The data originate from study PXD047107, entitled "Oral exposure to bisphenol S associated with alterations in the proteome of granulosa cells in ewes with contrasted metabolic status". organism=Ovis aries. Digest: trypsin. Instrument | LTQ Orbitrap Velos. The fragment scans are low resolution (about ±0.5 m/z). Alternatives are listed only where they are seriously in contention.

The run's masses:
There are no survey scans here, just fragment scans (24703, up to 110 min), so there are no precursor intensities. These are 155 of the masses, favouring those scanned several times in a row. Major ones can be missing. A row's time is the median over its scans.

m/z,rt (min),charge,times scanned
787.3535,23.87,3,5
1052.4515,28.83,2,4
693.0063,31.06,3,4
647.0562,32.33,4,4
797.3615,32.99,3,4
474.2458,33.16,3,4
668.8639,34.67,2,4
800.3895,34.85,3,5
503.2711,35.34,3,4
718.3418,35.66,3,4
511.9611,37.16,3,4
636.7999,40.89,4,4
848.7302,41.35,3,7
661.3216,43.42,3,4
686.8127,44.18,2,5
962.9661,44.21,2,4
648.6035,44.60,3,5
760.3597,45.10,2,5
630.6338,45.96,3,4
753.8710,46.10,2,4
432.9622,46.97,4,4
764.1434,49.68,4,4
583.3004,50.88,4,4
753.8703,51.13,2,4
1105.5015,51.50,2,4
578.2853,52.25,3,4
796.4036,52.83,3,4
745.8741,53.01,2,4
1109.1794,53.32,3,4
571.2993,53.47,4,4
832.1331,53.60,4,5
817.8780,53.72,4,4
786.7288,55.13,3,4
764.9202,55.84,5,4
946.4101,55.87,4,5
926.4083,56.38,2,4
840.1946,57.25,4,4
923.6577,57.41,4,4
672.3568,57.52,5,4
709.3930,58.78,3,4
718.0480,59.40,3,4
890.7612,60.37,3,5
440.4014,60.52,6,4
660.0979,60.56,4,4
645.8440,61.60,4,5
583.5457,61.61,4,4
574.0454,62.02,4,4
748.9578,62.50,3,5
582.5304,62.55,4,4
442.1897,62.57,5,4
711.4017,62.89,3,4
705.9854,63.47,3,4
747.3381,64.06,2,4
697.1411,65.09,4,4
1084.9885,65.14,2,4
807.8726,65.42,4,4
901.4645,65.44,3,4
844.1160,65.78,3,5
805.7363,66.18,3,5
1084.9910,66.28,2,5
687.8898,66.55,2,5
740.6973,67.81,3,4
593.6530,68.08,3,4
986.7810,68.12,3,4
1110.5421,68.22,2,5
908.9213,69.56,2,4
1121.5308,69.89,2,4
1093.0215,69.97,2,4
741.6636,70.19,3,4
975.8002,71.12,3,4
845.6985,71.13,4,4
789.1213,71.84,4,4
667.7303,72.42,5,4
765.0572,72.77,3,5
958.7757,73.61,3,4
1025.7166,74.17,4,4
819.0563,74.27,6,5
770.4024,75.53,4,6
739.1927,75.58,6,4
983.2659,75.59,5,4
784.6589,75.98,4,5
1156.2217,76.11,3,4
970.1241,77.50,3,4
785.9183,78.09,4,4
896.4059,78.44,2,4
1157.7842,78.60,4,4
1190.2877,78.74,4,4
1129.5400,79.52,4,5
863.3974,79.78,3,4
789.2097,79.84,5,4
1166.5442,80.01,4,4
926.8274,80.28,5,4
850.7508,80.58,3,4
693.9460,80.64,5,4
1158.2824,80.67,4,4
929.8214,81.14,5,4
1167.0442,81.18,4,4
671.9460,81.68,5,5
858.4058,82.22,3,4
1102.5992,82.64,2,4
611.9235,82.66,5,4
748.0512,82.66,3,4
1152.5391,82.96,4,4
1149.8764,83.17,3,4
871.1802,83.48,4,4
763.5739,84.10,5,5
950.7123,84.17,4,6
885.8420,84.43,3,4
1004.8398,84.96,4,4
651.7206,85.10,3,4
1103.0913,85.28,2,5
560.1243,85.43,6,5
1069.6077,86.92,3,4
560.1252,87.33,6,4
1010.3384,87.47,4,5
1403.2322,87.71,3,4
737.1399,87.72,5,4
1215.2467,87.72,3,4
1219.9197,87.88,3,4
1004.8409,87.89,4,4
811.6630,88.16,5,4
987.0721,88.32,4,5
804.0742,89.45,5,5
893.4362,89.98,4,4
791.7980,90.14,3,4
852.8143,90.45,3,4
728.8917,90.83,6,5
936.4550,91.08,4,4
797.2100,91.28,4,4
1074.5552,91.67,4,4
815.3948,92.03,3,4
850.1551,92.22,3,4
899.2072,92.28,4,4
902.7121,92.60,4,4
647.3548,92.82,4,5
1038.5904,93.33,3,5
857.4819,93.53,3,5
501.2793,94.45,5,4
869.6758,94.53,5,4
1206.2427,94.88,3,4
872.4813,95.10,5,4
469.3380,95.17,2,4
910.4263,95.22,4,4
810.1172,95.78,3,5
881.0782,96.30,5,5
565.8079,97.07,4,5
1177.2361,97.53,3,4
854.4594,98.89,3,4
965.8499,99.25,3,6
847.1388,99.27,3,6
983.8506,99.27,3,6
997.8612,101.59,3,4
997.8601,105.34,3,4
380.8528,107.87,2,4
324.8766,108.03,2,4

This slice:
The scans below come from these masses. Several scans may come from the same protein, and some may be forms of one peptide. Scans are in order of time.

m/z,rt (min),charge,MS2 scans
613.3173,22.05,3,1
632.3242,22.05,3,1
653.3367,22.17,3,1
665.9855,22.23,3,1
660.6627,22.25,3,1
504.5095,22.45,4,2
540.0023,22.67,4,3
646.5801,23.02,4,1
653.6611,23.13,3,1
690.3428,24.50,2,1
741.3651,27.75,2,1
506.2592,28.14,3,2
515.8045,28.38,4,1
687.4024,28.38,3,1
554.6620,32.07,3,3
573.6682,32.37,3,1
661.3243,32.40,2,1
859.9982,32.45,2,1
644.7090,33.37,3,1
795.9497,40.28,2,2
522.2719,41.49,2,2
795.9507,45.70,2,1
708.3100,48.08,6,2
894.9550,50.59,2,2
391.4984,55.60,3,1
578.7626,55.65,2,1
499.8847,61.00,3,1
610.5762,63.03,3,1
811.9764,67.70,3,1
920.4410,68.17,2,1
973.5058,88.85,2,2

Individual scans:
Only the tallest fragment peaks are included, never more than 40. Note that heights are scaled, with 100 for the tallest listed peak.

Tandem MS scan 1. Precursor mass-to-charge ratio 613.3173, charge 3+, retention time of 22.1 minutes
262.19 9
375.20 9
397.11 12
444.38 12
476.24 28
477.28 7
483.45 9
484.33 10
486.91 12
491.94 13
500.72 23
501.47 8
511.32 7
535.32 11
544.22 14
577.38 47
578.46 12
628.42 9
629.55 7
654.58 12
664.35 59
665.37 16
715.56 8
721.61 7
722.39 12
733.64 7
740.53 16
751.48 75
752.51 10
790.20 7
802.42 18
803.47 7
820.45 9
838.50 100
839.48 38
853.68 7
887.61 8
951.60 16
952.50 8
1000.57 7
Peak labels:
y8 838.50
y7 751.48
y6 664.35
y5 577.38
y8 M+1 839.48
y4 or y9++ 476.24
b9++ 500.72
y9 951.60
b7 740.53
y6 M+1 665.37
b10++ 544.22
b9-H2O++ 491.94
b4 397.11
b7-H2O 722.39
b8++ 444.38
y5 M+1 578.46
b10-H2O++ 535.32
b5 484.33
y7 M+1 752.51
y2 262.19
y3 375.20
y8-H2O 820.45
b8 887.61
y9 M+1 952.50
y14++ 790.20
y13++ 721.61
b9 1000.57
Proposed peptides:
* TSAHSKQFLSSSTTISR | 99%

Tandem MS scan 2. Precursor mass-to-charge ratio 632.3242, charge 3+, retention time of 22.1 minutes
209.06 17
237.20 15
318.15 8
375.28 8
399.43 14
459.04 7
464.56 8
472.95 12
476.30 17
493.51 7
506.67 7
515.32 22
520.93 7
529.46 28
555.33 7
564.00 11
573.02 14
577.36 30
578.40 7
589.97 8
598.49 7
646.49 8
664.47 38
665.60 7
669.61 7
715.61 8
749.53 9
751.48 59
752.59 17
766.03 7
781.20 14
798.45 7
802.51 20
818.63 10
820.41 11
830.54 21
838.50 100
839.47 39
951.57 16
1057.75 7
Peak labels:
y8 838.50
y7 751.48
y8 M+1 839.47
y6 664.47
y5 577.36
b9++ 529.46
y7 M+1 752.59
y4 476.30
y9 951.57
b10++ 573.02
b7++ 399.43
b8++ 472.95
b10-H2O++ or y15-H2O+++ 564.00
y14++ 818.63
y6-H2O 646.49
y3 375.28
y6 M+1 665.60
b9 1057.75
y5 M+1 578.40
Proposed peptides:
* TSAHSK[Carbamidomethyl]QFLSSSTTISR | 45%
* TSAH[Carbamidomethyl]SKQFLSSSTTISR | 15%
* [Carbamidomethyl]-TSAHSKQFLSSSTTISR | 10%
Too few site-determining ions to place the modification firmly.

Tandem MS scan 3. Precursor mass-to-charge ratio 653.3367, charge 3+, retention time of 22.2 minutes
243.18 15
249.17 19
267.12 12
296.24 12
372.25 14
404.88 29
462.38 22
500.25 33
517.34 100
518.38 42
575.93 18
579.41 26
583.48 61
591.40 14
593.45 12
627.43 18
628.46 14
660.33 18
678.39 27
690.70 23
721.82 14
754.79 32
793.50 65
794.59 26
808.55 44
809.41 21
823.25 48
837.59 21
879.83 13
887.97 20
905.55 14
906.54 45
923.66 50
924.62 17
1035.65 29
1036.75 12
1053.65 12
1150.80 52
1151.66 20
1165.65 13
Peak labels:
y4 517.34
b7 793.50
y9++ 583.48
b10 1150.80
y7 923.66
y13++ 823.25
b8 or b15++ 906.54
y6 808.55
y12++ 754.79
y6++ 404.88
b9 1035.65
b6 678.39
b7 M+1 794.59
b5 579.41
y11++ 690.70
y7++ 462.38
y6 M+1 809.41
b10 M+1 1151.66
b10++ 575.93
y5-H2O 627.43
y7 M+1 924.62
y7-H2O 905.55
b12++ 721.82
y9 1165.65
b9 M+1 1036.75
b3-H2O 296.24
Proposed peptides:
* ALEHKVDLEDYKNQQK | 99%

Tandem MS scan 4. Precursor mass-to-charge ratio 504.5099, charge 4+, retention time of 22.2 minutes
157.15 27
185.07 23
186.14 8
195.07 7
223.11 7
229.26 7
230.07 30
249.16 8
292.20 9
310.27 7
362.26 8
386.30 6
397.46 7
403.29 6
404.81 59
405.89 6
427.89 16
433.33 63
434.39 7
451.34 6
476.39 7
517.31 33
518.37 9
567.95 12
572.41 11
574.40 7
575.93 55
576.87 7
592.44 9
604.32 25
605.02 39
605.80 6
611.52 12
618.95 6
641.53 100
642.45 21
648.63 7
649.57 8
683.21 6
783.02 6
Peak labels:
y6++ or b4-H2O 433.33
b10++ 575.93
y4 517.31
a2 157.15
b2 185.07
b7++ 397.46
y3 403.29
y12++ 783.02
b4 451.34
y3-NH3 386.30
Proposed peptides:
* ALEHKVDLEDYK[Carbamidomethyl]NQQK | 40%
* ALEHKVDLED[Carbamidomethyl]YKNQQK | 20%
* ALEHKVDLE[Carbamidomethyl]DYKNQQK | 5%
Too few site-determining ions to place the modification firmly.

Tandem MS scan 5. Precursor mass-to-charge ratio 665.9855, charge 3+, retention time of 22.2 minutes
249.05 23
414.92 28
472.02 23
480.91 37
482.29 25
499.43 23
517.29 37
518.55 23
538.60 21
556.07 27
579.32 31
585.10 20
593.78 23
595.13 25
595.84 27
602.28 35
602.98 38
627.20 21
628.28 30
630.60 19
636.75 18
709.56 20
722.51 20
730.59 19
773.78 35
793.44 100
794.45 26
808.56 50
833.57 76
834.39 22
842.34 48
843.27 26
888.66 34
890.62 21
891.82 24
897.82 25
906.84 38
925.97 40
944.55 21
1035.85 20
Compared with scan 3, the neutral mass is about 37.95 Da heavier. Recurring here: that scan's b5, b7, y4 and y6. Shifted by that mass, divided by the ion's charge: scan 3's b10++ to 595.13, y9++ to 602.28, y11++ to 709.56, y12++ to 773.78, y13++ to 842.34.
Peak labels:
b7 793.44
y6 808.56
y13++ 842.34
y14++ 906.84
y4 517.29
y9++ 602.28
y12++ 773.78
b5 579.32
b7 M+1 794.45
b10++ 595.13
b9++ 518.55
y11++ 709.56
Proposed peptides:
* ALEHKVDLEDYKNQQK with a calcium ion in place of two protons (+37.947 Da) (unlocalised) | 90%

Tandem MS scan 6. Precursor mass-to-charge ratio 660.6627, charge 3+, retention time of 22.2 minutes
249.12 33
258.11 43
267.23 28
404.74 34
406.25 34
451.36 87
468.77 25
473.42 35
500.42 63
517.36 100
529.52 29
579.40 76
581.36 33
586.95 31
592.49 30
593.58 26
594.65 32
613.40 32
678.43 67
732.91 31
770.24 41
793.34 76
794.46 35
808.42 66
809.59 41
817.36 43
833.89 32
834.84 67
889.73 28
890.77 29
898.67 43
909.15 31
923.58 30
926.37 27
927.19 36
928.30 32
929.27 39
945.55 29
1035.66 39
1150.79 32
Peak labels: none made
Proposed peptides: no reliable match

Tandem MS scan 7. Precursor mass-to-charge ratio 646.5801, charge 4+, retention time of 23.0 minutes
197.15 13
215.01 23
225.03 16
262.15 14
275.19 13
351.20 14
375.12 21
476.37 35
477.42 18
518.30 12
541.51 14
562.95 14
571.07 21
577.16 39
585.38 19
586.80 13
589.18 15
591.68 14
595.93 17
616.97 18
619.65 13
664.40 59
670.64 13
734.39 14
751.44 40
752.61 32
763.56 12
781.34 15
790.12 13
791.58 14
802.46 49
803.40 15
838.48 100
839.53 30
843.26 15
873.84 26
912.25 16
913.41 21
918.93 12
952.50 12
Relative to scan 1, the neutral mass is about 745.36 Da heavier. The peaks in common include scan 1's y2, y3, y6, y7, y8 and y14++.
Peak labels:
y8 838.48
y6 664.40
y7 751.44
y4 476.37
y8 M+1 839.53
y3 375.12
y2 262.15
b12-H2O++ 562.95
y7-NH3 or b15-H2O++ 734.39
y14++ 790.12
Proposed peptides:
* EIGSSGSKTSAHSKQFLSSSTTISR | 90%

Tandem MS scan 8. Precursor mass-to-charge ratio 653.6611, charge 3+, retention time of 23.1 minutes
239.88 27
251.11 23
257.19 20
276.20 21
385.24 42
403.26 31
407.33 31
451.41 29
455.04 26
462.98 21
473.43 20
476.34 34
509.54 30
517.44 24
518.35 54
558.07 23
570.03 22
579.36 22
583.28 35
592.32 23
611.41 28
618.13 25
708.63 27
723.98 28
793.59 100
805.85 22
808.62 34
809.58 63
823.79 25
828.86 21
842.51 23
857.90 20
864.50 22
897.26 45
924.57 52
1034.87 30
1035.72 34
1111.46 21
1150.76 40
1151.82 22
Relative to scan 3, this peptide measures about 0.97 Da heavier. Recurring here: that scan's b5, b7, b9 and b10.
Peak labels:
b7 793.59
y6 809.58
y4 or b9++ 518.35
y7 924.57
b10 1150.76
b9 1035.72
y3 403.26
b9-H2O++ 509.54
b4 451.41
y13++ 823.79
b5 579.36
b10 M+1 1151.82
y7++ 462.98
Proposed peptides:
* ALEHKVDLEDYKN[Deamidated]QQK | 65%
* ALEHKVDLEDYKNQQ[Deamidated]K | 10%
Too few site-determining ions to place the modification firmly.

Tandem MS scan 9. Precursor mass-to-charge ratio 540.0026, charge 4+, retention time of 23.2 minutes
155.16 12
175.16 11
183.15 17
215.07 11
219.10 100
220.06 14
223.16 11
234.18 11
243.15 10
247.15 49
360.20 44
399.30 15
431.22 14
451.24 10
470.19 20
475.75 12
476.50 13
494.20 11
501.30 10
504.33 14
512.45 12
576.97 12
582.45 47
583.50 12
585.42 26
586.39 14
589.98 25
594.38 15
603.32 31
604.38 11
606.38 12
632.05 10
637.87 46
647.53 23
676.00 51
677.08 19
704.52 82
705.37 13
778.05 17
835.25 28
Peak labels:
a2 219.10
y14++ 704.52
y13++ 676.00
b2 247.15
y18+++ 637.87
b3 360.20
b5 603.32
y16++ 835.25
y5 585.42
y11++ 589.98
y12++ 647.53
y14+++ 470.19
y15++ or b15-H2O++ 778.05
y3 399.30
y1 175.16
b5 M+1 604.38
y13+++ 451.24
Proposed peptides:
* M[Oxidation]VLENFGGDGHARGDSVSHR | 99%

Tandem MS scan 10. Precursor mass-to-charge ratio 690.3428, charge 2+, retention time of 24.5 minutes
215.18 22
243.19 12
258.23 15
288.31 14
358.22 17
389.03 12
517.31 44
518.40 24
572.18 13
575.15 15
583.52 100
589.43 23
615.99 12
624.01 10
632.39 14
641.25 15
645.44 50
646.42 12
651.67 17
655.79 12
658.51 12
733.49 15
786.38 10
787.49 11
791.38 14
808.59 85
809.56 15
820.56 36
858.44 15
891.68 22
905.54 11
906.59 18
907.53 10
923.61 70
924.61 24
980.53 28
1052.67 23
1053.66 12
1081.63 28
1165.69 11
Against scan 3, the neutral mass is about 578.32 Da lighter. Shared peaks include scan 3's y4, y6, y7, y9 and y9++. Moved by the same mass: scan 3's b7 to 215.18 (b2 here), b10 to 572.18 (b5 here).
Peak labels:
y9++ 583.52
y6 808.59
y7 923.61
y5 645.44
y4 517.31
y7 M+1 924.61
y8 1052.67
b2 215.18
y7-NH3 906.59
y2-NH3 258.23
y6 M+1 809.56
y10++ 641.25
b5 572.18
y5 M+1 646.42
y8 M+1 1053.66
y9 1165.69
y7-H2O 905.54
y7-NH3 M+1 907.53
Proposed peptides:
* VDLEDYKNQQK | 99%

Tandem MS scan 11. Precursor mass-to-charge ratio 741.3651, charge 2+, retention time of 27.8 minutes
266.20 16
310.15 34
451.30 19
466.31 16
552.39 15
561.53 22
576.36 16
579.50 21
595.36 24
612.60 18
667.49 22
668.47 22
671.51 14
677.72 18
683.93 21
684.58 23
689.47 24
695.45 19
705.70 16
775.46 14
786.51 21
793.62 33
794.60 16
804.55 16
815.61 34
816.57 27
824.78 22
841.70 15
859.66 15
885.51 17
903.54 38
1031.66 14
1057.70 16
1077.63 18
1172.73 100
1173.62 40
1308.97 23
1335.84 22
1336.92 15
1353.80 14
Compared with scan 3, this peptide measures about 476.27 Da lighter. The peaks in common include scan 3's b5 and b7. Moved by the same mass: scan 3's y9 to 689.47 (y5 here).
Peak labels:
b10 1172.73
b10 M+1 1173.62
y7 903.54
y2 310.15
b7 793.62
y5 689.47
b11++ 668.47
b11 1335.84
b5-H2O 561.53
b5 579.50
y6-H2O 786.51
b4 451.30
y7-H2O 885.51
y6 804.55
b7 M+1 794.60
b9 1057.70
y4 576.36
b11 M+1 1336.92
y8 1031.66
b7-H2O 775.46
y5-H2O 671.51
Proposed peptides:
* ALEHKVDLEDYK with a sodium ion in place of a proton (+21.982 Da) (unlocalised) | 90%

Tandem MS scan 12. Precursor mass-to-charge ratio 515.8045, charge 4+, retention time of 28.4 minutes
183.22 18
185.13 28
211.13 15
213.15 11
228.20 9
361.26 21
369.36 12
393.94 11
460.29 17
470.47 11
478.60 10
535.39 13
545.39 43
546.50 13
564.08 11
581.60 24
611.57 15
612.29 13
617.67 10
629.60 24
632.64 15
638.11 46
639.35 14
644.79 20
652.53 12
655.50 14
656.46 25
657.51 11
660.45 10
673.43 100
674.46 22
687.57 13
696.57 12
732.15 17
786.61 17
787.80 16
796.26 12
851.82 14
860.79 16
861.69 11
Peak labels:
y5 673.43
b11++ 638.11
y4 545.39
y5-NH3 656.46
b10++ 581.60
y5 M+1 674.46
y6 786.61
y12++ 732.15
y14++ 860.79
b2-NH3 211.13
y10++ 632.64
y5-H2O 655.50
y4 M+1 546.50
y13++ 796.26
y11++ 696.57
y9++ 564.08
y6++ 393.94
y5-NH3 M+1 657.51
b4 470.47
b2 228.20
Proposed peptides:
* KVIEQAQHINLLQK[Carbamidomethyl]NVK | 65%
* KVIEQAQHINLLQKNVK[Carbamidomethyl] | 5%
Too few site-determining ions to place the modification firmly.

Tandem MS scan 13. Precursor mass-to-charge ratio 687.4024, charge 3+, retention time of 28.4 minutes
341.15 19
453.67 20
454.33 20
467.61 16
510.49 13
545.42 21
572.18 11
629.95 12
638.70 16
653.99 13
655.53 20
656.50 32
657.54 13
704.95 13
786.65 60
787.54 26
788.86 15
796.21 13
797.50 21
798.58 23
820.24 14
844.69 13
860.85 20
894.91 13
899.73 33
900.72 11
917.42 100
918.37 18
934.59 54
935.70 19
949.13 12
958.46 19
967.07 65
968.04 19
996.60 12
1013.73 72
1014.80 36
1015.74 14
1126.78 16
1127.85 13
Peak labels:
y15++ 917.42
y8 1013.73
y6 786.65
b8 934.59
y8 M+1 1014.80
y7 899.73
y6 M+1 787.54
b7 797.50
y4 545.42
y5-H2O 655.53
y14++ 860.85
b8 M+1 935.70
y9 1126.78
y13++ 796.21
y9 M+1 1127.85
y7 M+1 900.72
Proposed peptides:
* KVIEQAQHINLLQK[Carbamidomethyl]NVK | 65%
* KVIEQAQHINLLQKNVK[Carbamidomethyl] | 5%
Too few site-determining ions to place the modification firmly.

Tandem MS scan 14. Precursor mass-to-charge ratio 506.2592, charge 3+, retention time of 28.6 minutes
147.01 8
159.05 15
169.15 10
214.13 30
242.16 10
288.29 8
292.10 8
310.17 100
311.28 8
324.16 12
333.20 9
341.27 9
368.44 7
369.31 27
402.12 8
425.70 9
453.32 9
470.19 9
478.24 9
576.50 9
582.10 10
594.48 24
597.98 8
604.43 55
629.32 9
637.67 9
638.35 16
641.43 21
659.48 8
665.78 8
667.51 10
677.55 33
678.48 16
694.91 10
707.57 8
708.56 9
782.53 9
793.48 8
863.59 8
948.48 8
Peak labels:
y2 310.17
b10++ 604.43
y10++ 638.35
b2 242.16
y5 667.51
y11++ 694.91
y6 782.53
b6++ 368.44
Proposed peptides:
* [Carbamidomethyl]-ALEHKVDLEDYK | 85%

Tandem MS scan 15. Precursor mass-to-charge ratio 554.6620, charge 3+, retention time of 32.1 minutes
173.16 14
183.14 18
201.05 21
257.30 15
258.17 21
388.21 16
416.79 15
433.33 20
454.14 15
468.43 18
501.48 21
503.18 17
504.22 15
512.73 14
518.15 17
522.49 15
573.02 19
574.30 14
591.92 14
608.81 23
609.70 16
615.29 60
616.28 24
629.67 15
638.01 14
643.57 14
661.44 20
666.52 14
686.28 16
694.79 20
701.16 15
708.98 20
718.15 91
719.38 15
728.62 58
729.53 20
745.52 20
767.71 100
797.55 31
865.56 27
Peak labels:
y13++ 767.71
y12++ 718.15
y5 615.29
y6 728.62
b7 797.55
y7 865.56
y5 M+1 616.28
y4 501.48
y2-NH3 258.17
y7++ 433.33
y11++ 661.44
b12++ 694.79
y6 M+1 729.53
y3 388.21
y2-H2O 257.30
b11++ 638.01
Proposed peptides:
* KVIEQAQHINLLQK | 99%

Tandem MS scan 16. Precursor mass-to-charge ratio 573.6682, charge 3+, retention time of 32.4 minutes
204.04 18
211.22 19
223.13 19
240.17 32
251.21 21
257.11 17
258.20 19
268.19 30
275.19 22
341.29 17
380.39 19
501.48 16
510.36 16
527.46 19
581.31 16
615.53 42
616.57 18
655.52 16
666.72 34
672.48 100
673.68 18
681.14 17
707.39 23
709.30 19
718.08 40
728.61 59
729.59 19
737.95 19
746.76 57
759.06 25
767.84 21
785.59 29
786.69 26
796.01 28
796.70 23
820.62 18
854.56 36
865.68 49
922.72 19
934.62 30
Peak labels:
y6 728.61
y7 865.68
y5 615.53
y12++ 718.08
b7 854.56
b11++ 666.72
y2 275.19
y13++ 767.84
y6 M+1 729.59
b4 527.46
b3-H2O 380.39
y5 M+1 616.57
b5 655.52
b4-NH3 510.36
y4 501.48
Proposed peptides:
* [Carbamidomethyl]-KVIEQAQHINLLQK | 45%
* K[Carbamidomethyl]VIEQAQHINLLQK | 15%
* KVIE[Carbamidomethyl]QAQHINLLQK | 10%
Too few site-determining ions to place the modification firmly.

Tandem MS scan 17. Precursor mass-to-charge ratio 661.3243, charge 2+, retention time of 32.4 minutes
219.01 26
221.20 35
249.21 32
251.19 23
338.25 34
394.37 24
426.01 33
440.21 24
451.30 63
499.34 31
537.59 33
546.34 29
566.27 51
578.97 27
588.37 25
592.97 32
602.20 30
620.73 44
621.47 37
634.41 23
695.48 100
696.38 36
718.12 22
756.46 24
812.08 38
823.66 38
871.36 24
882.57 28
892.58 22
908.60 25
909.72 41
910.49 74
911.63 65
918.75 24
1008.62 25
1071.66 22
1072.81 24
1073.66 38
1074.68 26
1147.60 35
Peak labels:
y5 695.48
y7 910.49
y3 451.30
y4 566.27
y8 1073.66
y6 823.66
y5 M+1 696.38
b9 1147.60
a2 221.20
y2 338.25
y8++ 537.59
b2 249.21
b4 499.34
y9-H2O++ 578.97
y8 M+1 1074.68
b6 756.46
b7 871.36
b3-H2O 394.37
y7-H2O 892.58
Proposed peptides:
* FTYSKEDIYR | 99%

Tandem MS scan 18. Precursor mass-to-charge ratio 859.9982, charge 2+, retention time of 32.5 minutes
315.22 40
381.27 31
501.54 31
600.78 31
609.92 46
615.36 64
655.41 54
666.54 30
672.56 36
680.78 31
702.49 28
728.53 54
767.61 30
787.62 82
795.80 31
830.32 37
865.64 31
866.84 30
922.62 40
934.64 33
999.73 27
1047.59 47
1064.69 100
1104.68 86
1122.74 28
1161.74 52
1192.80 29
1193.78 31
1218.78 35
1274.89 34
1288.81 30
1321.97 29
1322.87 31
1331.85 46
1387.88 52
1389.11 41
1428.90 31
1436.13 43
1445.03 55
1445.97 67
Compared with scan 15, the neutral mass is about 57.02 Da heavier. Shared peaks include scan 15's y4, y5, y6, y7 and y13++. Shifted by that mass, divided by the ion's charge: scan 15's b11++ to 666.54.
Peak labels:
y9 1064.69
b9 1104.68
y5 615.36
b12 1445.03
b5 655.41
y6 728.53
b11 1331.85
b10++ 609.92
b10 1218.78
b3-NH3 381.27
y7 865.64
y4 501.54
b11++ 666.54
y13++ 767.61
y10 1192.80
y11 1321.97
Proposed peptides:
* K[Carbamidomethyl]VIEQAQHINLLQK | 55%
* [Carbamidomethyl]-KVIEQAQHINLLQK | 10%
Too few site-determining ions to place the modification firmly.

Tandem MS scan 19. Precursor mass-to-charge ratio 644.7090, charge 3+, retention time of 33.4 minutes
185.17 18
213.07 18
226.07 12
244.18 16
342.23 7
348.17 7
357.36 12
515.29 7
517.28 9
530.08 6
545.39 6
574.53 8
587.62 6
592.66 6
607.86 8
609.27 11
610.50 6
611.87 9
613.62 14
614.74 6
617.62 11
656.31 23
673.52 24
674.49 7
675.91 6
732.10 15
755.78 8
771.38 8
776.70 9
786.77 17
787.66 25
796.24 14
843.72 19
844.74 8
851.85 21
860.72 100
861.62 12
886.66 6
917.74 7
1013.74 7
Peak labels:
y14++ 860.72
y5 673.52
a2 185.17
b2 213.07
y6 786.77
y12++ 732.10
y13++ 796.24
y15+++ 611.87
b9++ 517.28
y8 1013.74
y5 M+1 674.49
y4 545.39
Proposed peptides:
* VIEQAQHINLLQK[Carbamidomethyl]NVK | 35%

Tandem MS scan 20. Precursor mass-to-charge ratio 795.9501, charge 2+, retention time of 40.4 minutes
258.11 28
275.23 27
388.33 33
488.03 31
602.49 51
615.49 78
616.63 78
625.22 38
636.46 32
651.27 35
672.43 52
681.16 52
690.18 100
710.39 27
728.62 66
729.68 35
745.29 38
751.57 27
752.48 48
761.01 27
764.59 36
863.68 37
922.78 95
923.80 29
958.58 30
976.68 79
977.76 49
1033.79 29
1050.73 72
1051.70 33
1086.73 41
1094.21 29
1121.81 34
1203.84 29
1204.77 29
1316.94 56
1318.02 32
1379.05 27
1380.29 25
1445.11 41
Compared with scan 15, this peptide measures about 71.08 Da lighter. The peaks in common include that scan's y3, y5 and y6. Shifted by that mass, divided by the ion's charge: scan 15's b11++ to 602.49 (b10++ here).
Peak labels:
y11++ 690.18
y7 922.78
b8 976.68
y5 615.49
y8 1050.73
y6 728.62
b11 1316.94
b10++ 602.49
b8 M+1 977.76
b7 863.68
y6 M+1 729.68
y9 1121.81
y8 M+1 1051.70
y3 388.33
b11 M+1 1318.02
b8-H2O 958.58
y7 M+1 923.80
b10 1203.84
y8-NH3 1033.79
y2 275.23
y11 1379.05
Proposed peptides:
* VIEQAQH[Carbamidomethyl]INLLQK | 90%

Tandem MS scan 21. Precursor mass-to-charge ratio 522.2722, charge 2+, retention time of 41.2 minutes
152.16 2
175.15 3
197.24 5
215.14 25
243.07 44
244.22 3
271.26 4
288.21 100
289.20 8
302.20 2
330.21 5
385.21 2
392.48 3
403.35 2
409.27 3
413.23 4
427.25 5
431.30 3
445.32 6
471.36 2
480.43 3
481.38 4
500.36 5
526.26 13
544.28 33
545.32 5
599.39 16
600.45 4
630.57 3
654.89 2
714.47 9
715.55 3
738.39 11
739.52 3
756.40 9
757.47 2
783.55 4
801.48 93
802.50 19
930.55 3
Peak labels:
y2 288.21
y7 801.48
b2 243.07
b5 544.28
a2 215.14
y7 M+1 802.50
y5 599.39
b5-H2O 526.26
b7-H2O 738.39
y6 714.47
b7 756.40
b4 445.32
y4 500.36
b3 330.21
b5 M+1 545.32
b4-H2O 427.25
y7-H2O 783.55
y2-NH3 271.26
y5 M+1 600.45
y6 M+1 715.55
y8 930.55
y1 175.15
b7-H2O M+1 739.52
b7 M+1 757.47
a3 302.20
y3 403.35
y3-H2O 385.21
Proposed peptides:
* LESDVPDLR | 99%

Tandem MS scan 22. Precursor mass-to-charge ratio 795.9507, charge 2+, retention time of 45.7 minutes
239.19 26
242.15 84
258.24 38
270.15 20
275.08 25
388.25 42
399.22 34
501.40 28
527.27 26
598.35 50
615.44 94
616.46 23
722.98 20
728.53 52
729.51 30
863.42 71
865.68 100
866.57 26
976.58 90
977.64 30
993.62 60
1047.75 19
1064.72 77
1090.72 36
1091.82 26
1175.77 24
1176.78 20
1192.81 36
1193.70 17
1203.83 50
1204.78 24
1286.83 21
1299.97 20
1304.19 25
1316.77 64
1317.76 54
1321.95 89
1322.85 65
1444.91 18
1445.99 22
Same precursor as scan 20, but 5 min later. A modification may sit on another residue here, which would move the fragments between the two sites. Shared peaks include that scan's b7, b8, b10, b11, y2, y3, y5 and y6.
Peak labels:
y7 865.68
y5 615.44
b8 976.58
y11 1321.95
a2 242.15
y9 1064.72
b7 863.42
y11 M+1 1322.85
b11 1316.77
y8 993.62
b11 M+1 1317.76
y6 728.53
b5 598.35
b10 1203.83
y3 388.25
y2-NH3 258.24
b9 1090.72
y10 1192.81
b3 399.22
y6 M+1 729.51
b8 M+1 977.64
y4 501.40
y7 M+1 866.57
b9 M+1 1091.82
b4 527.27
y2 275.08
b10 M+1 1204.78
y10-NH3 or a10 1175.77
y5 M+1 616.46
b2 270.15
b12++ 722.98
b12 1444.91
y10 M+1 1193.70
Proposed peptides:
* [Carbamidomethyl]-VIEQAQHINLLQK | 75%

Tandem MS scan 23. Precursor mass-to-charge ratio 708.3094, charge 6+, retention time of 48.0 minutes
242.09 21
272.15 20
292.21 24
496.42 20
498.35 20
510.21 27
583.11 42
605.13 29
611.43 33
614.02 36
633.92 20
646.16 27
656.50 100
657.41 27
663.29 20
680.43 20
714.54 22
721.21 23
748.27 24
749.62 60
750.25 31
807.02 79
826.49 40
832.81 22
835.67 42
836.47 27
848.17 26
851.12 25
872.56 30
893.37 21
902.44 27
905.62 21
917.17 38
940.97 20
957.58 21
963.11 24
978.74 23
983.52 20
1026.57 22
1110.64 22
Peak labels:
y10++ 656.50
y13++ 807.02
y12++ 749.62
y14++ 835.67
y9++ 583.11
b26+++ 917.17
y5 611.43
b14++ 750.25
y4 510.21
y6 748.27
b9-H2O 893.37
Proposed peptides:
* TVTNAEGHTETTKEVVKSEDGSDC[Carbamidomethyl]GDADFDWDHTFSTR | 60%

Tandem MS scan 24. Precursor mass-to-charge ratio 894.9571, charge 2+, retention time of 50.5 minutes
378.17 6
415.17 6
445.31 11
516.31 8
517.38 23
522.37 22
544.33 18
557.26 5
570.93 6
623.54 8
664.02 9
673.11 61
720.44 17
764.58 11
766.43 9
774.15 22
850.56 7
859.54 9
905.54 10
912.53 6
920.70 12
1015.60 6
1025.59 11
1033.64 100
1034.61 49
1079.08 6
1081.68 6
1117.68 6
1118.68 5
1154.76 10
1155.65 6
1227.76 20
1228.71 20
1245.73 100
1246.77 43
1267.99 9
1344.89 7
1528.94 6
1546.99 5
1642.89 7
Against scan 21, the neutral mass is about 745.37 Da heavier. Shared peaks include that scan's b4 and b5. Shifted by that mass: that scan's y1 to 920.70 (y9 here), y2 to 1033.64 (y10 here), y4 to 1245.73 (y12 here), y5 to 1344.89 (y13 here), y7 to 1546.99 (y15 here).
Peak labels:
y10 1033.64
y12 1245.73
y13++ 673.11
y10 M+1 1034.61
y12 M+1 1246.77
y10++ 517.38
y6 522.37
y15++ 774.15
y12-H2O 1227.76
b5 544.33
y9 920.70
b9 1025.59
b4 445.31
y8 764.58
b10 1154.76
y13-H2O++ 664.02
y12++ or b6-H2O 623.54
a5 516.31
y13 1344.89
b16 1642.89
y10-H2O 1015.60
b10 M+1 1155.65
y15-H2O 1528.94
y4 378.17
y15 1546.99
Proposed peptides:
* LESDVPDLREIGSSGSK | 90%

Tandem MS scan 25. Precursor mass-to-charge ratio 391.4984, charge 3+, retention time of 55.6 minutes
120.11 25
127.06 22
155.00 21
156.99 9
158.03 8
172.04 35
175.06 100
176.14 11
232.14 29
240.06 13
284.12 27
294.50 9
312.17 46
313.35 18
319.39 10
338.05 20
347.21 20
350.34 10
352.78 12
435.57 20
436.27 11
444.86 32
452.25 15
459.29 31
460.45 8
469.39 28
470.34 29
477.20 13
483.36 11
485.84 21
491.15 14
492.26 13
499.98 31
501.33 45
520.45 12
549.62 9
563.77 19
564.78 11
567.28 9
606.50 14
Peak labels:
y1 175.06
y2 312.17
y7++ 501.33
b2 172.04
y6++ 444.86
y3 459.29
b8++ 499.98
b5++ 284.12
Imm-F 120.11
b4 452.25
y4 606.50
b5 567.28
y3 M+1 460.45
Proposed peptides:
* GNLEDFFHR + a calcium ion in place of two protons (+37.947 Da) (site open) | 90%

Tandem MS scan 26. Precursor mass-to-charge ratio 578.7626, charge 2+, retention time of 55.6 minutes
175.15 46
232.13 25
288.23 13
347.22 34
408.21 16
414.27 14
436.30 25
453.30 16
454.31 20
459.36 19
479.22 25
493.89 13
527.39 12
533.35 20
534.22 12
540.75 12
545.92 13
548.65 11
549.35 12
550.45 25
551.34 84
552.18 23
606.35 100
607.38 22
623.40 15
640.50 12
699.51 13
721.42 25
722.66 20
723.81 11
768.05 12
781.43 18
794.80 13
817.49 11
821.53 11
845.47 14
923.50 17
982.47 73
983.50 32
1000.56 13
Against scan 25, the neutral mass is about 15.96 Da lighter. The peaks in common include scan 25's y1, y3 and y4. Moved by the same mass: scan 25's b4 to 436.30, b5 to 551.34.
Peak labels:
y4 606.35
b5 551.34
b8 982.47
y1 175.15
b8 M+1 983.50
b4 436.30
y5 721.42
y8++ 550.45
b5 M+1 552.18
y4 M+1 607.38
b5-H2O 533.35
y3 459.36
b7 845.47
Proposed peptides:
* GNLEDFFHR + a sodium ion in place of a proton (+21.982 Da) (site open) | 90%

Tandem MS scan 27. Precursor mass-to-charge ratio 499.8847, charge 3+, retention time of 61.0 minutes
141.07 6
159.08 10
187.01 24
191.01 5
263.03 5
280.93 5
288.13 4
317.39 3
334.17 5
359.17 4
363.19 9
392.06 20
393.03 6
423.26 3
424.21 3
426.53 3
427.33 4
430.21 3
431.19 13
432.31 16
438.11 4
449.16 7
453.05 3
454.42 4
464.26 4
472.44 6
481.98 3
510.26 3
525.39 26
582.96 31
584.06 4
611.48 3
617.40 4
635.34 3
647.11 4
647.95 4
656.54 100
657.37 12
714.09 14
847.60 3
Peak labels:
y10++ 656.54
y9++ 582.96
y8++ 525.39
b2 187.01
y7++ 432.31
y11++ 714.09
b4-H2O 431.19
Imm-W 159.08
y3 363.19
b4 449.16
b3 334.17
b5 635.34
y4 510.26
Proposed peptides:
* ADFDWDHTFSTR | 99%

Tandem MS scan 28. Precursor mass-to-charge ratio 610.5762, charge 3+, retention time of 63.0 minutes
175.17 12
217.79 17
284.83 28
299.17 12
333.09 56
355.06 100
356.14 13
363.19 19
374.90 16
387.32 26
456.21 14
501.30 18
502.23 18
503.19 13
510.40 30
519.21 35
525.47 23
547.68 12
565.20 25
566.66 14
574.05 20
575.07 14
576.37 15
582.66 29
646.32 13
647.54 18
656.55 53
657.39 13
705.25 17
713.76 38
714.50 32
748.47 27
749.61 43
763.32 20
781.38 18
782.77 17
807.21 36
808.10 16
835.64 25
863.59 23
Compared with scan 27, the neutral mass is about 332.07 Da heavier. Shared peaks include that scan's y3, y4, y8++, y10++ and y11++. Moved by the same mass: that scan's b2 to 519.21 (b5 here), b4 to 781.38 (b7 here).
Peak labels:
b3 333.09
y10++ 656.55
y12++ 749.61
y11++ 713.76
y13++ 807.21
b5 519.21
y4 510.40
y6 748.47
y14++ 835.64
y7 863.59
y8++ 525.47
b7-H2O 763.32
y3 363.19
y10-H2O++ 647.54
b7 781.38
b5-H2O 501.30
y6++ 374.90
y1 175.17
Proposed peptides:
* C[Carbamidomethyl]GDADFDWDHTFSTR | 99%

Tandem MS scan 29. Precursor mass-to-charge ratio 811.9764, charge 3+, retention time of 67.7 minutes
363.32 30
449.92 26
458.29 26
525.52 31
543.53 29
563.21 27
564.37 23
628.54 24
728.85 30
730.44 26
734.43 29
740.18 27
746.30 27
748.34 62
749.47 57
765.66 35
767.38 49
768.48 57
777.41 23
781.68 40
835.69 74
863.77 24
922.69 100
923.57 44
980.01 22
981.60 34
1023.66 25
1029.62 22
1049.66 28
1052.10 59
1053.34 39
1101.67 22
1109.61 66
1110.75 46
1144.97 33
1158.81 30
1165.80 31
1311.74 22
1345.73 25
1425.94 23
Against scan 28, this peptide measures about 604.20 Da heavier. Recurring here: scan 28's y3, y6, y7, y8++ and y14++. Shifted by that mass, divided by the ion's charge: that scan's y12++ to 1052.10 (y18++ here), y13++ to 1109.61 (y19++ here).
Peak labels:
y15++ 922.69
y14++ 835.69
y19++ 1109.61
y6 748.34
y18++ 1052.10
y8++ 525.52
y3 363.32
y8 1049.66
y19+++ 740.18
y6-H2O 730.44
b5-H2O 458.29
y17++ 1023.66
y7 863.77
b14-H2O++ or y20-H2O+++ 777.41
y10 1311.74
y16++ 980.01
Proposed peptides:
* SEDGSDC[Propionamide]GDADFDWDHTFSTR | 90%

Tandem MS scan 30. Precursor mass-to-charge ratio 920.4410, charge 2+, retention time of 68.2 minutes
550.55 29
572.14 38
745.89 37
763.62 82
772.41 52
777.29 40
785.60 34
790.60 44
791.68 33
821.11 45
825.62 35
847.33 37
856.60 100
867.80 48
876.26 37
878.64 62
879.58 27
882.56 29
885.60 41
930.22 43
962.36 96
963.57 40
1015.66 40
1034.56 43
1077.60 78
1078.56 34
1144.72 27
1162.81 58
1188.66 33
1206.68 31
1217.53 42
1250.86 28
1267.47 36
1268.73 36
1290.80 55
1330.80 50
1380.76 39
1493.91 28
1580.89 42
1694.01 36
Peak labels:
y6 763.62
b9 1077.60
y7 878.64
y9 1162.81
y10 1290.80
b13 1580.89
y8 1015.66
b14 1694.01
b7 825.62
b9 M+1 1078.56
b10-H2O 1188.66
b10 1206.68
b5 550.55
y9-H2O 1144.72
y7 M+1 879.58
Proposed peptides:
* SIYGEKFDDENFILK plus a sodium ion in place of a proton (+21.982 Da), site not determined | 90%

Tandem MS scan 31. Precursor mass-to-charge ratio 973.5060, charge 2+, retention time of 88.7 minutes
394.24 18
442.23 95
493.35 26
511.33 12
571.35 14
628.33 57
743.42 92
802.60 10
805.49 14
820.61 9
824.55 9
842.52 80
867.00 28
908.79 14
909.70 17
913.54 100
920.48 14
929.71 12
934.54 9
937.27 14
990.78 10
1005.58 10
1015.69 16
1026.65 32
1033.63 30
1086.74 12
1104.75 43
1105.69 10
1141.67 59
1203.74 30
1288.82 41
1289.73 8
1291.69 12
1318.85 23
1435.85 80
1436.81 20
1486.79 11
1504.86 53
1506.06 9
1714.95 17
Peak labels:
y9 913.54
y4 442.23
y7 743.42
y8 842.52
y13 1435.85
y11 1141.67
y6 628.33
b14 1504.86
b10 1104.75
y12 1288.82
y10 1026.65
b11 1203.74
b9 1033.63
y16++ 867.00
b5-H2O 493.35
b12 1318.85
y13 M+1 1436.81
b4-H2O 394.24
b16 1714.95
b9-H2O 1015.69
y5 571.35
b7 805.49
b8 920.48
b10-H2O 1086.74
b5 511.33
b14-H2O 1486.79
a9 1005.58
b10 M+1 1105.69
y8-H2O 824.55
y12 M+1 1289.73
Proposed peptides:
* VNPTVFFDIAVDGEPLGR | 99%

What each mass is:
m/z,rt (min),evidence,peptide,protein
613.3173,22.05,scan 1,TSAHSKQFLSSSTTISR,FGA
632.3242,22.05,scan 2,TSAHSK[Carbamidomethyl]QFLSSSTTISR (only a guess),"FGA, if the peptide is right"
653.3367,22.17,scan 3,ALEHKVDLEDYKNQQK,FGA
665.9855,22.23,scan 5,ALEHKVDLEDYKNQQK + a calcium ion in place of two protons (+37.947 Da) (site open),FGA
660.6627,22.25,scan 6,unknown,-
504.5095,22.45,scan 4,ALEHKVDLEDYK[Carbamidomethyl]NQQK (only a guess),"FGA, if the peptide is right"
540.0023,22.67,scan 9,M[Oxidation]VLENFGGDGHARGDSVSHR,FGA
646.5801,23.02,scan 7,EIGSSGSKTSAHSKQFLSSSTTISR,FGA
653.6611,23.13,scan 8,ALEHKVDLEDYKN[Deamidated]QQK (uncertain),"FGA, if the peptide is right"
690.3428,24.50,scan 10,VDLEDYKNQQK,FGA
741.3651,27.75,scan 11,"ALEHKVDLEDYK, carrying a sodium ion in place of a proton (+21.982 Da) at an undetermined site",FGA
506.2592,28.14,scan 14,[Carbamidomethyl]-ALEHKVDLEDYK,FGA
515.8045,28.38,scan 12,KVIEQAQHINLLQK[Carbamidomethyl]NVK (uncertain),"FGA, if the peptide is right"
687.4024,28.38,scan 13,KVIEQAQHINLLQK[Carbamidomethyl]NVK (uncertain),"FGA, if the peptide is right"
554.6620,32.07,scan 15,KVIEQAQHINLLQK,FGA
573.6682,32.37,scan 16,[Carbamidomethyl]-KVIEQAQHINLLQK (only a guess),"FGA, if the peptide is right"
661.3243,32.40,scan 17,FTYSKEDIYR,Complement component C9 (A0A835ZRX6)
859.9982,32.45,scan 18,K[Carbamidomethyl]VIEQAQHINLLQK (uncertain),"FGA, if the peptide is right"
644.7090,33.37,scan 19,VIEQAQHINLLQK[Carbamidomethyl]NVK (only a guess),"FGA, if the peptide is right"
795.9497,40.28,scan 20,VIEQAQH[Carbamidomethyl]INLLQK,FGA
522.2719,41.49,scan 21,LESDVPDLR,FGA
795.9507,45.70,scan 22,[Carbamidomethyl]-VIEQAQHINLLQK (uncertain),"FGA, if the peptide is right"
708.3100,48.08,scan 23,TVTNAEGHTETTKEVVKSEDGSDC[Carbamidomethyl]GDADFDWDHTFSTR (uncertain),"FGA, if the peptide is right"
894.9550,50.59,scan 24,LESDVPDLREIGSSGSK,FGA
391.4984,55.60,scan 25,"GNLEDFFHR, carrying a calcium ion in place of two protons (+37.947 Da) at an undetermined site",FGA
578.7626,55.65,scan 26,GNLEDFFHR + a sodium ion in place of a proton (+21.982 Da) (site open),FGA
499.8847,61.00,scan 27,ADFDWDHTFSTR,FGA
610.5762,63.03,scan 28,C[Carbamidomethyl]GDADFDWDHTFSTR,FGA
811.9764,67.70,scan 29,SEDGSDC[Propionamide]GDADFDWDHTFSTR,FGA
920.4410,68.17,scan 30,"SIYGEKFDDENFILK, carrying a sodium ion in place of a proton (+21.982 Da) at an undetermined site",PPIA
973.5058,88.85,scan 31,VNPTVFFDIAVDGEPLGR,PPIA

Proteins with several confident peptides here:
- Scans 1, 3, 5, 7, 9, 10, 11, 14, 15, 20, 21, 24, 25, 26, 27, 28 and 29: 14 peptides of Fibrinogen alpha chain (FGA, A0AC11E6W8). These scans cover residues 173-186, 216-231, 288-307, 506-535 and 554-587 of its 864 residues. Scans 2, 4, 8, 12, 13, 16, 18, 19, 22 and 23 may belong here too.
- Scans 30 and 31: 2 peptides of Peptidylprolyl isomerase A (PPIA, A0AC11ASR1). These scans cover residues 2-19 and 77-91 of its 164 residues.